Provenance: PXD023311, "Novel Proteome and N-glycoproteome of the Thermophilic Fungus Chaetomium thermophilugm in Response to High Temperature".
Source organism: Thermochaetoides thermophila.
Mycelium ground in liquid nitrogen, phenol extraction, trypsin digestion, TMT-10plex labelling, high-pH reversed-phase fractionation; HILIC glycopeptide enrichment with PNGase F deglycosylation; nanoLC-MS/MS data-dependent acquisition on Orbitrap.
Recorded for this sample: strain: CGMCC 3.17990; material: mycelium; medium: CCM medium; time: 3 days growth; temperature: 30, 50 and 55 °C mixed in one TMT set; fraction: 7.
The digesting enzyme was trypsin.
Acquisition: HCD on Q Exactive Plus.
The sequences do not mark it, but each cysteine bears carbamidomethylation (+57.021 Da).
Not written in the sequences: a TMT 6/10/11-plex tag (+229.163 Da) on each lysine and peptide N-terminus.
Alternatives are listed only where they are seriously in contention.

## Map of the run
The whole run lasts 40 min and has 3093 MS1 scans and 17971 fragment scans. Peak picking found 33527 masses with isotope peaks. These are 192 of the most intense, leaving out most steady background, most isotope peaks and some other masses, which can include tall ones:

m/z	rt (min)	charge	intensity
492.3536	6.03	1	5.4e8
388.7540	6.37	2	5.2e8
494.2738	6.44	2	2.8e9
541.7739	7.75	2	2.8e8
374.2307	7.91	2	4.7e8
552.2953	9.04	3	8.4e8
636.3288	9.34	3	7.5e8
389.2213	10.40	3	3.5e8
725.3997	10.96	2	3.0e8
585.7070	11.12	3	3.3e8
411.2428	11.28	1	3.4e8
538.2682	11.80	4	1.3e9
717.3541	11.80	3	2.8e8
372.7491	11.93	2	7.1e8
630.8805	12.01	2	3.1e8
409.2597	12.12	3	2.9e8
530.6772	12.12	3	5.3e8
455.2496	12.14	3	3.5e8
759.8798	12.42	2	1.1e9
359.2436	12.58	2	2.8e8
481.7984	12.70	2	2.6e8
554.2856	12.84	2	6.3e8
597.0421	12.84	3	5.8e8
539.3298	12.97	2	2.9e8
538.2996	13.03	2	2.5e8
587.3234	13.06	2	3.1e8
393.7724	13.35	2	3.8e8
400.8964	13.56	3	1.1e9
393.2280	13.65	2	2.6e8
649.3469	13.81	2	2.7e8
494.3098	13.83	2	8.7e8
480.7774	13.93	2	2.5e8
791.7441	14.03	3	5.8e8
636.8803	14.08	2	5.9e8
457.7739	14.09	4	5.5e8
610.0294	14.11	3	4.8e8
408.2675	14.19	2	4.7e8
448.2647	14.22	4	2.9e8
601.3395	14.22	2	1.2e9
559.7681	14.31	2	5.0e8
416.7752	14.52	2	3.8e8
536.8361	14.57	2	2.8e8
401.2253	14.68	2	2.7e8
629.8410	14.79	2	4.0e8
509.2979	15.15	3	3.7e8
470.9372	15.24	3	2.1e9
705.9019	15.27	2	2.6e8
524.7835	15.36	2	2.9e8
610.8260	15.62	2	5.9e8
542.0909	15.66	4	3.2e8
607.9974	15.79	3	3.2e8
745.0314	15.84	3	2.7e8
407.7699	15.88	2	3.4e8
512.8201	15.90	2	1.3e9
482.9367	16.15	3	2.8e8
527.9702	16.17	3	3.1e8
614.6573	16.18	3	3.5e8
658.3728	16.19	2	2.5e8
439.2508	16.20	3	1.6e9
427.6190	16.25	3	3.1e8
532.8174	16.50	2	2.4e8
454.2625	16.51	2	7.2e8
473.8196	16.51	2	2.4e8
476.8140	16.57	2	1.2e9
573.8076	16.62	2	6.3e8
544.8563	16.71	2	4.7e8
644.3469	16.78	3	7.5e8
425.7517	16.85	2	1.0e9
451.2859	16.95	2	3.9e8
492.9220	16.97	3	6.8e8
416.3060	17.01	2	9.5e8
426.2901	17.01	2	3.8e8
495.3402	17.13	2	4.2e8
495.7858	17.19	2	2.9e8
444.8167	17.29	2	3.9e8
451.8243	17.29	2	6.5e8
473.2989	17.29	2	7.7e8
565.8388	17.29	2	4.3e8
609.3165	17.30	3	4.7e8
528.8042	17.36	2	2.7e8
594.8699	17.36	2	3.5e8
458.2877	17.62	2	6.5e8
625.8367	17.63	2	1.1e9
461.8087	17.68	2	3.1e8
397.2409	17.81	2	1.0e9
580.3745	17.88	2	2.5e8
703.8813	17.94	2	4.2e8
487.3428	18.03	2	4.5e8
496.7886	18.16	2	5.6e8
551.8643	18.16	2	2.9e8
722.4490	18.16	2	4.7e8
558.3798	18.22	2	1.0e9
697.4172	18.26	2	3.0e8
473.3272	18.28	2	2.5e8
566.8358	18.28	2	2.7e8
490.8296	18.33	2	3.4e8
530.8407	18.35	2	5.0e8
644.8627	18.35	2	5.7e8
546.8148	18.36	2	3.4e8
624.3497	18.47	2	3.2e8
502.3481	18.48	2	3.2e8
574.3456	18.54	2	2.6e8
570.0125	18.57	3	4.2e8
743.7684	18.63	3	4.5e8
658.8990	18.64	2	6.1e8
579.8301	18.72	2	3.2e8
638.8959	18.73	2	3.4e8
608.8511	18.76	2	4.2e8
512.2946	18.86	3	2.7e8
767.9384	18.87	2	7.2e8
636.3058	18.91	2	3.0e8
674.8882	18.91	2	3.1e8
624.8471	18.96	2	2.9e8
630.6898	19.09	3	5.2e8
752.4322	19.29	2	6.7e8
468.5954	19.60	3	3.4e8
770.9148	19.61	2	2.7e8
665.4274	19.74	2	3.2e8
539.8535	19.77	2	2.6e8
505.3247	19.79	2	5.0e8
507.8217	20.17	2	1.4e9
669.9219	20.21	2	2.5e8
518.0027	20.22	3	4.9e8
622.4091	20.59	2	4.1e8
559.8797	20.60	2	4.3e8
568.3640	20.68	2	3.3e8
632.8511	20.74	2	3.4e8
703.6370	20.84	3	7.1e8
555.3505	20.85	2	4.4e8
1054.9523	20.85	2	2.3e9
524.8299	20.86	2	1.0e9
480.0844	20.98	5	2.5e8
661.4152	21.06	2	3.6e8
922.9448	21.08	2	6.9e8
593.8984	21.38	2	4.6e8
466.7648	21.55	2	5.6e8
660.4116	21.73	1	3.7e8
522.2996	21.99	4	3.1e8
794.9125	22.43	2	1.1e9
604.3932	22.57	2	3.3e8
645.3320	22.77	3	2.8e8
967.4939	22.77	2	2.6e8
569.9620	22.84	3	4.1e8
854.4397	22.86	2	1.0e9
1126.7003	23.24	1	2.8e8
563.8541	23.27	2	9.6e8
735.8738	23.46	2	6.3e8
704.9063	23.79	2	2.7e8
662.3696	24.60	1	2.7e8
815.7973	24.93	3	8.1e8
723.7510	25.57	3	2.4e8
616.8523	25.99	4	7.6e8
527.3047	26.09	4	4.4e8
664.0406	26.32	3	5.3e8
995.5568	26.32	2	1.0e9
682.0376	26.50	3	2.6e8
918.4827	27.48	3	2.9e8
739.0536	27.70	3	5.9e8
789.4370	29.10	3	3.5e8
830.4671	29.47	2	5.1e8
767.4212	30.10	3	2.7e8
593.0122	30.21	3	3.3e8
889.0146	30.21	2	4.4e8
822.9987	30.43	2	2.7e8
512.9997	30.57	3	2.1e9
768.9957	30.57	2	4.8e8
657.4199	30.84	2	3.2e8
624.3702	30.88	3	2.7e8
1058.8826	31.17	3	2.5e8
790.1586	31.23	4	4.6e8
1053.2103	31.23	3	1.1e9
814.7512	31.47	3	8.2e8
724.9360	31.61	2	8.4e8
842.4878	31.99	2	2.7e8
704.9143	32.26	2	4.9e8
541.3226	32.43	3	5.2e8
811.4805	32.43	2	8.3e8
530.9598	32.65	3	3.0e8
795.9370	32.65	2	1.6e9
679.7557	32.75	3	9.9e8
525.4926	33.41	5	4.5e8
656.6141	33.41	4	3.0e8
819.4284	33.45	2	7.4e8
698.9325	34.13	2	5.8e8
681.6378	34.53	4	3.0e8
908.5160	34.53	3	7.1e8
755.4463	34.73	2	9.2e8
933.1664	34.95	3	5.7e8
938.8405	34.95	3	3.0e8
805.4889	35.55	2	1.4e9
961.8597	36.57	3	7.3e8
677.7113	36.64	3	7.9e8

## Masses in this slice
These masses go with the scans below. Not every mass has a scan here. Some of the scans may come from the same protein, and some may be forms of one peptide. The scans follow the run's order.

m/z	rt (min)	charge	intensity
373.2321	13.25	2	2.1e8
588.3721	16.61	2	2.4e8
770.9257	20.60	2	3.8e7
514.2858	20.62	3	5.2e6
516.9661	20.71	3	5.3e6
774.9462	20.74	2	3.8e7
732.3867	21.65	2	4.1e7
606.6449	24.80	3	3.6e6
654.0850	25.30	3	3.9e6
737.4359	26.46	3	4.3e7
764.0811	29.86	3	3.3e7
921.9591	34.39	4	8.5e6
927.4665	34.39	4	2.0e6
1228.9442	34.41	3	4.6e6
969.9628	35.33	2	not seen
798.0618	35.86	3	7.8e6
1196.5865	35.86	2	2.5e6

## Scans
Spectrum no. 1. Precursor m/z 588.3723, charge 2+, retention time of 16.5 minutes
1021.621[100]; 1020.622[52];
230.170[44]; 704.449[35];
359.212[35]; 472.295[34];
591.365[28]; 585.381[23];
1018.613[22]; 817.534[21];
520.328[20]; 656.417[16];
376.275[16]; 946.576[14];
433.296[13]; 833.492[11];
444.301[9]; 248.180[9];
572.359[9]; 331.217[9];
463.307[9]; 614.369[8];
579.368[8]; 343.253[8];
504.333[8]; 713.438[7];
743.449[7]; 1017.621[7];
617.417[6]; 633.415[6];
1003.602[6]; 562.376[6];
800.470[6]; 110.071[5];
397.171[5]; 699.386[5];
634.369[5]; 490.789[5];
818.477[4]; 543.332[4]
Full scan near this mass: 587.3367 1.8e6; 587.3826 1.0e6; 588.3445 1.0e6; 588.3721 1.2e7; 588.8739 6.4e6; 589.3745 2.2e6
What each peak is:
cleaved tag 230.17
a1+ 331.22
b1+ 359.21
y1+ 376.28
y2+ 433.30
a2+ 444.30
b2+ 472.30
y3+ 520.33
p-H2O++ 579.37
b3+ 585.38
y4+ 591.37
b4+ 656.42
y5+ 704.45
b5+ 743.45
b6+ 800.47
y6+ 817.53
Possible identities: {"EILASGK": 0.45, "ELLASGK": 0.45}

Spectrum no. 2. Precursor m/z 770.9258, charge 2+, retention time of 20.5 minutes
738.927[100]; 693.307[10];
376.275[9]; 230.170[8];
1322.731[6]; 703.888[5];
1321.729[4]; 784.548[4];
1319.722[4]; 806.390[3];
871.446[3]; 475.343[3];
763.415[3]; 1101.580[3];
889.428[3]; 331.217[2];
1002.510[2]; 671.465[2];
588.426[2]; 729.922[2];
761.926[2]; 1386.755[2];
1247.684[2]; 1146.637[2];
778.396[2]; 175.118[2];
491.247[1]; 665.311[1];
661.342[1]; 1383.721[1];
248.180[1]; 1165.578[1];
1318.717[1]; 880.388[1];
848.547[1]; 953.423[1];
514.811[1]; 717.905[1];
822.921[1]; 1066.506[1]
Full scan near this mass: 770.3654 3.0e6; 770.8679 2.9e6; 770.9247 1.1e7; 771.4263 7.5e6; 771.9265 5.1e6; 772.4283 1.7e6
What each peak is:
cleaved tag 230.17
b1+ 331.22
y1+ 376.28
y2+ 475.34
b2+ 491.25
y3+ 588.43
a4+ 665.31
y4-CH4SO+ 671.47
b4+ 693.31
p-CH4SO++ 738.93
p-H2O++ 761.93
a5+ 778.40
y5-CH4SO+ 784.55
b5+ 806.39
y5+ 848.55
b6-CH4SO+ 889.43
b6+ 953.42
b7-CH4SO+ 1002.51
b7+ 1066.51
b8-CH4SO+ 1101.58
y8-CH4SO+ 1146.64
b8+ 1165.58
Possible identities: {"TCSDLM[Oxidation]LVK": 0.99}

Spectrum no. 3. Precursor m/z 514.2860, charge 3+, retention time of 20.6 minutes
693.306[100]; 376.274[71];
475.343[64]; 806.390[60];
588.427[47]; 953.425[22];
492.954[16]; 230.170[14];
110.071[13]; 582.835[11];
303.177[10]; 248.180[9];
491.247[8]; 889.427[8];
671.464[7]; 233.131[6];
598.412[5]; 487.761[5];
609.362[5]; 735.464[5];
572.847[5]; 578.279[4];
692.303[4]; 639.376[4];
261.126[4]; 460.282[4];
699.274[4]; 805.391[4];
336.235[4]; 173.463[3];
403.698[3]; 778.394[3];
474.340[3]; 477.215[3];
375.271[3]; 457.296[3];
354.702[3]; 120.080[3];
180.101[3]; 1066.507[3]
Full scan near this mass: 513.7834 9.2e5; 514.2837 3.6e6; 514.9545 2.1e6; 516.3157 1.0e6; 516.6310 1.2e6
Same neutral mass as scan 2, at another charge and at about the same time. The peaks in common include scan 2's b2+, b4+, b5+, b6+, b7+, y1+, y2+ and y3+.
What each peak is:
cleaved tag 230.17
internal LM[Oxidation]-CO 233.13
internal LM[Oxidation] 261.13
y1+ 376.27
y2+ 475.34
b2+ 491.25
p-CH4SO+++ 492.95
b3+ 578.28
y3+ 588.43
y4-CH4SO+ 671.46
b4+ 693.31
y4+ 735.46
a5+ 778.39
b5+ 806.39
b6-CH4SO+ 889.43
b6+ 953.43
b7+ 1066.51
Possible identities: {"TCSDLM[Oxidation]LVK": 0.99}

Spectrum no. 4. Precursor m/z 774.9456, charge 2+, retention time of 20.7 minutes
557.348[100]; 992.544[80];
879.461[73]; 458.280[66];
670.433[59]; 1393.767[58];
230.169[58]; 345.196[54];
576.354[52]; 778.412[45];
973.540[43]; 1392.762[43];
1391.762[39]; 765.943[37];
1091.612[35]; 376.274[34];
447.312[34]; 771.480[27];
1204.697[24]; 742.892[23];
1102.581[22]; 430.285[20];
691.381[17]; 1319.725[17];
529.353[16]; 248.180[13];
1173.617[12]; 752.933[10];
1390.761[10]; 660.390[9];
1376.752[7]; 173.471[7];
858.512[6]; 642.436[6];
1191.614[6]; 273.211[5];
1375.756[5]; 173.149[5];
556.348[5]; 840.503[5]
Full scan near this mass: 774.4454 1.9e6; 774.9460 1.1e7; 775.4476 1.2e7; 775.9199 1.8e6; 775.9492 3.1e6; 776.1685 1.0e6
What each peak is:
cleaved tag 230.17
b1+ 345.20
y1+ 376.27
a2+ 430.29
y2+ 447.31
b2+ 458.28
a3+ 529.35
b3+ 557.35
y3+ 576.35
a4+ 642.44
b4+ 670.43
y4+ 691.38
p-H2O++ 765.94
b5+ 771.48
y5+ 778.41
b6-H2O+ 840.50
b6+ 858.51
y6+ 879.46
b7+ 973.54
y7+ 992.54
y8+ 1091.61
b8+ 1102.58
b9+ 1173.62
y9+ 1204.70
Possible identities: {"DLVLTSDEAK": 0.99}

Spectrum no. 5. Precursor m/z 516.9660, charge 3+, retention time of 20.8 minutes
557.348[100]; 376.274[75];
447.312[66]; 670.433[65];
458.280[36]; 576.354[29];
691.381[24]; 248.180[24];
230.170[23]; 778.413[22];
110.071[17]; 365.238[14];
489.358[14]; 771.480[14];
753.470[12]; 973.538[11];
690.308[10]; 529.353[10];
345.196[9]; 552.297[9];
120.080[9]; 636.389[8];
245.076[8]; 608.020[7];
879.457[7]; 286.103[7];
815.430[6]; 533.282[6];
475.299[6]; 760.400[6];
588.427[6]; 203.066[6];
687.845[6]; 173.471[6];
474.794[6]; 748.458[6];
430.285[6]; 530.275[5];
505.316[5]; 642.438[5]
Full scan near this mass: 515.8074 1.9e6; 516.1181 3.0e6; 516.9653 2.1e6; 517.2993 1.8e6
The same neutral mass as scan 4, in a different charge state and at about the same time. Recurring here: scan 4's b5+, b7+, y1+, y2+, y3+, y4+, y5+ and y6+.
What each peak is:
internal SD 203.07
cleaved tag 230.17
internal DE 245.08
b1+ 345.20
y1+ 376.27
a2+ 430.29
y2+ 447.31
b2+ 458.28
a3+ 529.35
b3+ 557.35
y3+ 576.35
a4+ 642.44
b4+ 670.43
y4+ 691.38
b5-H2O+ 753.47
y5-H2O+ 760.40
b5+ 771.48
y5+ 778.41
y6+ 879.46
b7+ 973.54
Possible identities: {"DLVLTSDEAK": 0.99}

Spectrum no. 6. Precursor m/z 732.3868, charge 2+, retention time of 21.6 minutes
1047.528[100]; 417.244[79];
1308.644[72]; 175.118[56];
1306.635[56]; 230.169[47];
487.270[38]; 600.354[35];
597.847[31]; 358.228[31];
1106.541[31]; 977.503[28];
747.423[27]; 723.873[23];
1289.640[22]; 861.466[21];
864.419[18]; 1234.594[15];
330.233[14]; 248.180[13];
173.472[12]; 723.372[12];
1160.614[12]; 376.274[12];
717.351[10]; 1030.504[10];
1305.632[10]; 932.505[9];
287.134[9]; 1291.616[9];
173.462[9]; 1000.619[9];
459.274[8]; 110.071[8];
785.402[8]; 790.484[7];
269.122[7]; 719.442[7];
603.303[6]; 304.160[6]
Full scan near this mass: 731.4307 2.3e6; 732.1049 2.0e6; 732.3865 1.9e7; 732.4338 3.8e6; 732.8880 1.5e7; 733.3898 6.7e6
What each peak is:
y1+ 175.12
cleaved tag 230.17
y2-NH3+ 287.13
y2+ 304.16
a1+ 330.23
b1+ 358.23
y3+ 417.24
a2+ 459.27
b2+ 487.27
b3+ 600.35
y5+ 603.30
y6+ 717.35
p-NH3++ 723.87
b4+ 747.42
b5+ 861.47
y7+ 864.42
b6+ 932.51
y8+ 977.50
b7-NH3+ 1030.50
b7+ 1047.53
y9+ 1106.54
b8+ 1160.61
Possible identities: {"QELFNADIER": 0.99}

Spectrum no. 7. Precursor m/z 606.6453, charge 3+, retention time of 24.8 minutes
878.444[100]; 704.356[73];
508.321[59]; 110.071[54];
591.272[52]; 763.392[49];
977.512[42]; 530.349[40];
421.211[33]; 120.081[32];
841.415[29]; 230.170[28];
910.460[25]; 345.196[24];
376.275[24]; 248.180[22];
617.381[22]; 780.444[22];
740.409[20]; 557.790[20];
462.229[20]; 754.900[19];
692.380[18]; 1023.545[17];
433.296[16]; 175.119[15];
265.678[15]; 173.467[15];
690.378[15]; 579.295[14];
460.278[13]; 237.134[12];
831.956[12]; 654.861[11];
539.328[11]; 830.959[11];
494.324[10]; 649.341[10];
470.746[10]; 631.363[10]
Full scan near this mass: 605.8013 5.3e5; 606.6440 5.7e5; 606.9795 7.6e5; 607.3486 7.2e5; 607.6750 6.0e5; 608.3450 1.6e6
What each peak is:
imm H 110.07
imm F 120.08
y1+ 175.12
cleaved tag 230.17
internal VH 237.13
b1+ 345.20
y7++ 421.21
y4+ 462.23
y8++ 470.75
b8++ 557.79
b3+ 579.30
y5+ 591.27
b4+ 692.38
y6+ 704.36
y7+ 841.42
b6+ 878.44
b7+ 977.51
Possible identities: {"N[Deamidated]FSLADVHIEGTER": 0.99}

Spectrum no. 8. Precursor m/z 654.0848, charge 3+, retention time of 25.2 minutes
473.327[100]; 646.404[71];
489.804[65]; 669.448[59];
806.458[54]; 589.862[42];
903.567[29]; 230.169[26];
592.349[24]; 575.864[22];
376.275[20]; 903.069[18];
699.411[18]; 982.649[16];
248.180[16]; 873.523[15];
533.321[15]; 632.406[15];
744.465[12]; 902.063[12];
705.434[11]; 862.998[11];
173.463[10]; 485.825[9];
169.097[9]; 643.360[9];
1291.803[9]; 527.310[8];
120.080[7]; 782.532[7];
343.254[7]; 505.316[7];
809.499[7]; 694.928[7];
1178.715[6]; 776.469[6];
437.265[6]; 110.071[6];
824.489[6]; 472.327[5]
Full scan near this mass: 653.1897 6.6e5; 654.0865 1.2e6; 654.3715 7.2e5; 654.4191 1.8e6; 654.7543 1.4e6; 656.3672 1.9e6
What each peak is:
cleaved tag 230.17
b1+ 343.25
y1+ 376.28
y2+ 473.33
b4++ 489.80
b5++ 533.32
b6++ 589.86
b7++ 646.40
y4+ 669.45
b8++ 694.93
b9++ 744.47
y5+ 782.53
y10++ 809.50
y7+ 982.65
b6+ 1178.72
b7+ 1291.80
Possible identities: {"IYKDSLLPVPK": 0.99}

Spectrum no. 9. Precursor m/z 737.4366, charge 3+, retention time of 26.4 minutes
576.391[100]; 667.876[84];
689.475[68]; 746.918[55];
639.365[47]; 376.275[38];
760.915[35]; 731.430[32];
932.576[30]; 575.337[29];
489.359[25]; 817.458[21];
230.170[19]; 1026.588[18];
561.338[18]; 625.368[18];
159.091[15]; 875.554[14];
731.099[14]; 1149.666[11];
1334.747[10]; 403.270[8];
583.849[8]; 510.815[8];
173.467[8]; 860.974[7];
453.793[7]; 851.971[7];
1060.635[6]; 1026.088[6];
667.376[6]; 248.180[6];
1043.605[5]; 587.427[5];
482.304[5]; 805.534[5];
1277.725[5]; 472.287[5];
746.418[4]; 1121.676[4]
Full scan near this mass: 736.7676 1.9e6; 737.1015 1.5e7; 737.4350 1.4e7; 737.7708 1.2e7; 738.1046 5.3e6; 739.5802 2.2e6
What each peak is:
imm W 159.09
cleaved tag 230.17
y1+ 376.28
b3++ 403.27
b4++ 453.79
b5++ 482.30
y2+ 489.36
b6++ 510.82
b7++ 575.34
y3+ 576.39
b1+ 587.43
b8++ 639.37
b9++ 667.88
y4+ 689.48
p-H2O+++ 731.10
p-NH3+++ 731.43
b10++ 760.92
b3+ 805.53
b11++ 817.46
b12-H2O++ 851.97
b12++ 860.97
y5+ 875.55
y6+ 932.58
y7-NH3+ 1043.61
y7+ 1060.64
a7+ 1121.68
b7+ 1149.67
b8+ 1277.73
b9+ 1334.75
Possible identities: {"KAFTGGEQGWLSLK with an M+1 precursor": 0.99}

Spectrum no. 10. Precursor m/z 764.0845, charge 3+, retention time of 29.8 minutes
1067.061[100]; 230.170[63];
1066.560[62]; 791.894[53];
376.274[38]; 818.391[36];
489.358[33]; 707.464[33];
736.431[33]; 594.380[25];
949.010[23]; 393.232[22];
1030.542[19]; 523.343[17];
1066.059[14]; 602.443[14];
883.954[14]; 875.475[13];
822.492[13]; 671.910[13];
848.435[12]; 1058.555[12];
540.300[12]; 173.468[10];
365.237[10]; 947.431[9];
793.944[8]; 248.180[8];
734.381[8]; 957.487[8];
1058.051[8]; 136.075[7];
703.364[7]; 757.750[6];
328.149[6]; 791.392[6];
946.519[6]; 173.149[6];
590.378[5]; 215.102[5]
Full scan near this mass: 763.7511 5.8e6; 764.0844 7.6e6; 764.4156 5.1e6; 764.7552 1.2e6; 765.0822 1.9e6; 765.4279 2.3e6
What each peak is:
imm Y 136.08
cleaved tag 230.17
a1+ 365.24
y1+ 376.27
b1+ 393.23
y2+ 523.34
b2+ 540.30
y6++ 590.38
y3+ 594.38
y7++ 671.91
b3+ 703.36
y4+ 707.46
b7++ 734.38
y8++ 736.43
p-H2O+++ 757.75
b8++ 791.89
y9++ 793.94
b4+ 818.39
y5+ 822.49
b9++ 848.44
y10++ 875.48
b10++ 883.95
b5+ 947.43
y11++ 949.01
b11++ 957.49
Possible identities: {"YFYDEYKDIAFK with an M+1 precursor": 0.99}

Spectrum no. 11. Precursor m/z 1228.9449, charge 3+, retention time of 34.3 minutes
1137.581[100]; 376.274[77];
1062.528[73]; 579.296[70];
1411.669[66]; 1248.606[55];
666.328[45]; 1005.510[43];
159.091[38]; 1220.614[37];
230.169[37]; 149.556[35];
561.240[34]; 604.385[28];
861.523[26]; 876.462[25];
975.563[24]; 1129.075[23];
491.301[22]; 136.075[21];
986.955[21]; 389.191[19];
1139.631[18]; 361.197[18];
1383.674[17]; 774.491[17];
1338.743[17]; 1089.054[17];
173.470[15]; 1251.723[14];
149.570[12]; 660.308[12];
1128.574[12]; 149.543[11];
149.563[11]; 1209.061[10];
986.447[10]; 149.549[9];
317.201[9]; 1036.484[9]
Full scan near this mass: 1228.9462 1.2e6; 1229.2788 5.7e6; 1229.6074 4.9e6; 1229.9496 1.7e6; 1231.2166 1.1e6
What each peak is:
imm Y 136.08
imm W 159.09
cleaved tag 230.17
b1+ 317.20
y1+ 376.27
internal PPGH 389.19
y2+ 491.30
internal PPGHGD 561.24
b3+ 579.30
y3+ 604.39
b4+ 666.33
y5+ 774.49
y6+ 861.52
b6+ 876.46
y7+ 975.56
b16++ 986.45
b16++ isotope 986.96
b7+ 1005.51
b8+ 1062.53
y18++ 1089.05
y19-H2O++ 1128.57
y19-NH3++ 1129.08
y19++ 1137.58
a9+ 1220.61
b9+ 1248.61
y10+ 1338.74
a10+ 1383.67
b10+ 1411.67
Possible identities: {"SFDSPLEGWYPPGHGDVFESLYNSGILDK": 0.99}

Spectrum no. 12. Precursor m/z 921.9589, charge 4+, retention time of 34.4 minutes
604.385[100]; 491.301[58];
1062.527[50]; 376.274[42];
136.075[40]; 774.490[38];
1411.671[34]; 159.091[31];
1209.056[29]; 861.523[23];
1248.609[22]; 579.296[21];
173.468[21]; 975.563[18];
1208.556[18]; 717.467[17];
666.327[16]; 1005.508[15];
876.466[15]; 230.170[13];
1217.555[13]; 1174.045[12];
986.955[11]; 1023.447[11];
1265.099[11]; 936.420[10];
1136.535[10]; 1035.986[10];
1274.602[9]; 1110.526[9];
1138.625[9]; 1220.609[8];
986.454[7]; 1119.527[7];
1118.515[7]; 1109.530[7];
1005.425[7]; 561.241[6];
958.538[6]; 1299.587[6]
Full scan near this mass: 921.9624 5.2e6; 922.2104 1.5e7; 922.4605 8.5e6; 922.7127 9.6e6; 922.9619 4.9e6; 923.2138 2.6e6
Same neutral mass as scan 11, at another charge and at about the same time. Shared peaks include that scan's b10+, b16++, y1+, y2+, y3+, y5+, y6+ and y7+.
What each peak is:
imm Y 136.08
imm W 159.09
cleaved tag 230.17
y1+ 376.27
y2+ 491.30
internal PPGHGD 561.24
b3+ 579.30
y3+ 604.39
b4+ 666.33
y4+ 717.47
y5+ 774.49
y6+ 861.52
b6+ 876.47
y7-NH3+ 958.54
y7+ 975.56
b16++ 986.45
b16++ isotope 986.96
b7+ 1005.51
b17++ 1035.99
b8+ 1062.53
b18++ 1109.53
y8+ 1138.63
b19++ 1174.05
b20-H2O++ 1208.56
b20-H2O++ isotope 1209.06
b20++ 1217.56
a9+ 1220.61
b9+ 1248.61
b21-H2O++ 1265.10
b10+ 1411.67
Possible identities: {"SFDSPLEGWYPPGHGDVFESLYNSGILDK": 0.99}

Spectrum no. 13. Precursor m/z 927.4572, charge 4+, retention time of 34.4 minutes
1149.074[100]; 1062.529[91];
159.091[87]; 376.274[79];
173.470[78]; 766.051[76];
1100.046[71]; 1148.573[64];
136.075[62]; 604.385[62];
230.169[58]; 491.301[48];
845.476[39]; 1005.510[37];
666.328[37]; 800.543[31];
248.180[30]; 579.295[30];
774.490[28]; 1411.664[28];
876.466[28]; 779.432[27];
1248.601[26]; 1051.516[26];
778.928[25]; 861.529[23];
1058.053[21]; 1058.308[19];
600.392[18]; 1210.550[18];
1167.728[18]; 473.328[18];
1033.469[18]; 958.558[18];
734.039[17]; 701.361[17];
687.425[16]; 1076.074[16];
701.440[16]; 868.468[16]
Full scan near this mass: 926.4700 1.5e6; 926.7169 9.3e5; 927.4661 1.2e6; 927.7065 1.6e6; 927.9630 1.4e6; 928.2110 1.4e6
Relative to scan 11, the neutral mass is about 21.99 Da heavier. The peaks in common include scan 11's b8+, b9+, b10+, y1+, y2+, y3+, y5+ and y6+. Shifted by that mass, divided by the ion's charge: scan 11's y18++ to 1100.05, y19++ to 1148.57.
What each peak is:
imm Y 136.08
imm W 159.09
cleaved tag 230.17
y1+ 376.27
y2+ 491.30
b3+ 579.30
y3+ 604.39
b4+ 666.33
y19+++ 766.05
y5+ 774.49
y6+ 861.53
b6+ 876.47
b7+ 1005.51
y17++ 1051.52
b8+ 1062.53
y18++ 1100.05
y19++ 1148.57
y19++ isotope 1149.07
b9+ 1248.60
b10+ 1411.66
Possible identities: {"SFDSPLEGWYPPGHGDVFESLYNSGILDK, carrying a sodium ion in place of a proton (+21.982 Da) at an undetermined site": 0.90}

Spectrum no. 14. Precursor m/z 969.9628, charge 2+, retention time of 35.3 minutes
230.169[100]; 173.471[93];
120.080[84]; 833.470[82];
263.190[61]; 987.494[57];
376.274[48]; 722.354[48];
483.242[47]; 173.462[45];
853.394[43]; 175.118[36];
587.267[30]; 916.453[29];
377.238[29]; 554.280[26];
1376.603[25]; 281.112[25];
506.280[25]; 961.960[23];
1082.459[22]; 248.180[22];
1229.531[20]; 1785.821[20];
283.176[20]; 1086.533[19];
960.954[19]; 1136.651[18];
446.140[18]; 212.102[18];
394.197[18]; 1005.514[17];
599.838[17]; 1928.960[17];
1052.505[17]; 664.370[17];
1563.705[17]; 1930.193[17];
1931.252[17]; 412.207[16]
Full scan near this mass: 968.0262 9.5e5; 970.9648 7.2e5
What each peak is:
imm F 120.08
y1+ 175.12
cleaved tag 230.17
b1+ 377.24
b2+ 506.28
b4+ 722.35
b5+ 853.39
p-H2O++ 960.95
b7+ 1082.46
y8+ 1086.53
b8+ 1229.53
b9+ 1376.60
Possible identities: {"FESEMDNFFQLFR": 0.99}

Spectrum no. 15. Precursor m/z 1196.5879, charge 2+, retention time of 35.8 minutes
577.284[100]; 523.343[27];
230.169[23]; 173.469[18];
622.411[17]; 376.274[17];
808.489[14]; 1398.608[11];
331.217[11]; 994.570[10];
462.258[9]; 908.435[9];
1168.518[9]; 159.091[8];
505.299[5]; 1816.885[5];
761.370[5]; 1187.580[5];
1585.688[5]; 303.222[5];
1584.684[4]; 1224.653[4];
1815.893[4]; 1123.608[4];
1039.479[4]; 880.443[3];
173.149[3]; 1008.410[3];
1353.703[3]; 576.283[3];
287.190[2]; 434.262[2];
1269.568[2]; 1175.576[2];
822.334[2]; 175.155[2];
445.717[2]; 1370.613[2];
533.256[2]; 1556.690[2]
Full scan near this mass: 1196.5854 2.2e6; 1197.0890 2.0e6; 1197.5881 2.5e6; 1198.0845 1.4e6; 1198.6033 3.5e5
What each peak is:
imm W 159.09
cleaved tag 230.17
a1+ 303.22
b1+ 331.22
y1+ 376.27
a2+ 434.26
b2+ 462.26
y2+ 523.34
b3+ 577.28
y3+ 622.41
b5+ 761.37
y4+ 808.49
a6+ 880.44
b6+ 908.44
y5+ 994.57
b7+ 1039.48
y6+ 1123.61
b8+ 1168.52
p-H2O++ 1187.58
y7+ 1224.65
b9+ 1269.57
y8+ 1353.70
a10+ 1370.61
b10+ 1398.61
a11+ 1556.69
b11+ 1584.68
b11+ isotope 1585.69
y12+ 1815.89
y12+ isotope 1816.89
Possible identities: {"TMDPSFMETEWWVFK": 0.99}

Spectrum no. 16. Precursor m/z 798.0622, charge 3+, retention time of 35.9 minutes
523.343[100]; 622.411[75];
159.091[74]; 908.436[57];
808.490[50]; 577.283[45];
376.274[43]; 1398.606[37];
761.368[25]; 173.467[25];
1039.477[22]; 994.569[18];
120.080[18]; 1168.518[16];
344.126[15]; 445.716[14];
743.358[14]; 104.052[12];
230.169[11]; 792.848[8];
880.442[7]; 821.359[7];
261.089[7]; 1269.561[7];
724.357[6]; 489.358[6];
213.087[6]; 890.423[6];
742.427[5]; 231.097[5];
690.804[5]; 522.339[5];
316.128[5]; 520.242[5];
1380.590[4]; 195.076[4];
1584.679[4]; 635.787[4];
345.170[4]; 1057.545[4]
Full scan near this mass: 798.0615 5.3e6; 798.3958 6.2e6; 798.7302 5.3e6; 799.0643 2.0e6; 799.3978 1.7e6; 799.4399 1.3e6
The same neutral mass as scan 15, at another charge and at about the same time. Recurring here: scan 15's b9+, b10+, b11+, y1+, y2+, y3+, y4+ and y5+.
What each peak is:
imm M 104.05
imm F 120.08
imm W 159.09
internal DP 213.09
cleaved tag 230.17
internal ET 231.10
internal ME 261.09
internal EW 316.13
internal MDP 344.13
y1+ 376.27
y2+ 523.34
b3+ 577.28
y3+ 622.41
b5-H2O+ 743.36
b5+ 761.37
y4+ 808.49
a6+ 880.44
b6-H2O+ 890.42
b6+ 908.44
y5+ 994.57
b7+ 1039.48
b8+ 1168.52
b9+ 1269.56
b10-H2O+ 1380.59
b10+ 1398.61
b11+ 1584.68
Possible identities: {"TMDPSFMETEWWVFK": 0.99}

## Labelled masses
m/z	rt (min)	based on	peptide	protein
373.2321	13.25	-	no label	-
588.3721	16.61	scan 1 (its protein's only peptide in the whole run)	EILASGK (I or L uncertain)	Mitochondrial 2-oxoglutarate/malate carrier protein (G0SAK7) (rests on one peptide)
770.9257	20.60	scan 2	TCSDLM[Oxidation]LVK	UTP--glucose-1-phosphate uridylyltransferase (G0SBJ0)
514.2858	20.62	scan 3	TCSDLM[Oxidation]LVK	UTP--glucose-1-phosphate uridylyltransferase (G0SBJ0)
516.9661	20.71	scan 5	DLVLTSDEAK	Isoleucine--tRNA ligase, cytoplasmic (G0RYN8)
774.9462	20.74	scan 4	DLVLTSDEAK	Isoleucine--tRNA ligase, cytoplasmic (G0RYN8)
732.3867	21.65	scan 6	QELFNADIER	Isoleucine--tRNA ligase, cytoplasmic (G0RYN8)
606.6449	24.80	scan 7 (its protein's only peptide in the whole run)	N[Deamidated]FSLADVHIEGTER	NADH dehydrogenase (Ubiquinone)-like protein (G0SB35) (rests on one peptide)
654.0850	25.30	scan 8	IYKDSLLPVPK	UTP--glucose-1-phosphate uridylyltransferase (G0SBJ0)
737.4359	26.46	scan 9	KAFTGGEQGWLSLK with an M+1 precursor	NADH-cytochrome b5 reductase (G0SF05)
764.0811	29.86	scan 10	YFYDEYKDIAFK with an M+1 precursor	Isoleucine--tRNA ligase, cytoplasmic (G0RYN8)
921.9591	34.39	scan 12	SFDSPLEGWYPPGHGDVFESLYNSGILDK	UTP--glucose-1-phosphate uridylyltransferase (G0SBJ0)
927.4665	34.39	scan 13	SFDSPLEGWYPPGHGDVFESLYNSGILDK, carrying a sodium ion in place of a proton (+21.982 Da) at an undetermined site	UTP--glucose-1-phosphate uridylyltransferase (G0SBJ0)
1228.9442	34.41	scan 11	SFDSPLEGWYPPGHGDVFESLYNSGILDK	UTP--glucose-1-phosphate uridylyltransferase (G0SBJ0)
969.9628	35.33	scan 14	FESEMDNFFQLFR	UTP--glucose-1-phosphate uridylyltransferase (G0SBJ0)
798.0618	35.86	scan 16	TMDPSFMETEWWVFK	Isoleucine--tRNA ligase, cytoplasmic (G0RYN8)
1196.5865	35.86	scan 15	TMDPSFMETEWWVFK	Isoleucine--tRNA ligase, cytoplasmic (G0RYN8)

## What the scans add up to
- Scans 2, 3, 8, 11, 12, 13 and 14: 4 peptides of UTP--glucose-1-phosphate uridylyltransferase (CTHT_0053750, G0SBJ0, Chaetomium thermophilum). These scans cover residues 149-161, 292-331 and 492-500 of its 602 residues.
- Scans 4, 5, 6, 10, 15 and 16: 4 peptides of Isoleucine--tRNA ligase, cytoplasmic (CTHT_0007350, G0RYN8, Chaetomium thermophilum). These scans cover residues 144-158, 291-302, 808-817 and 875-884 of its 2313 residues.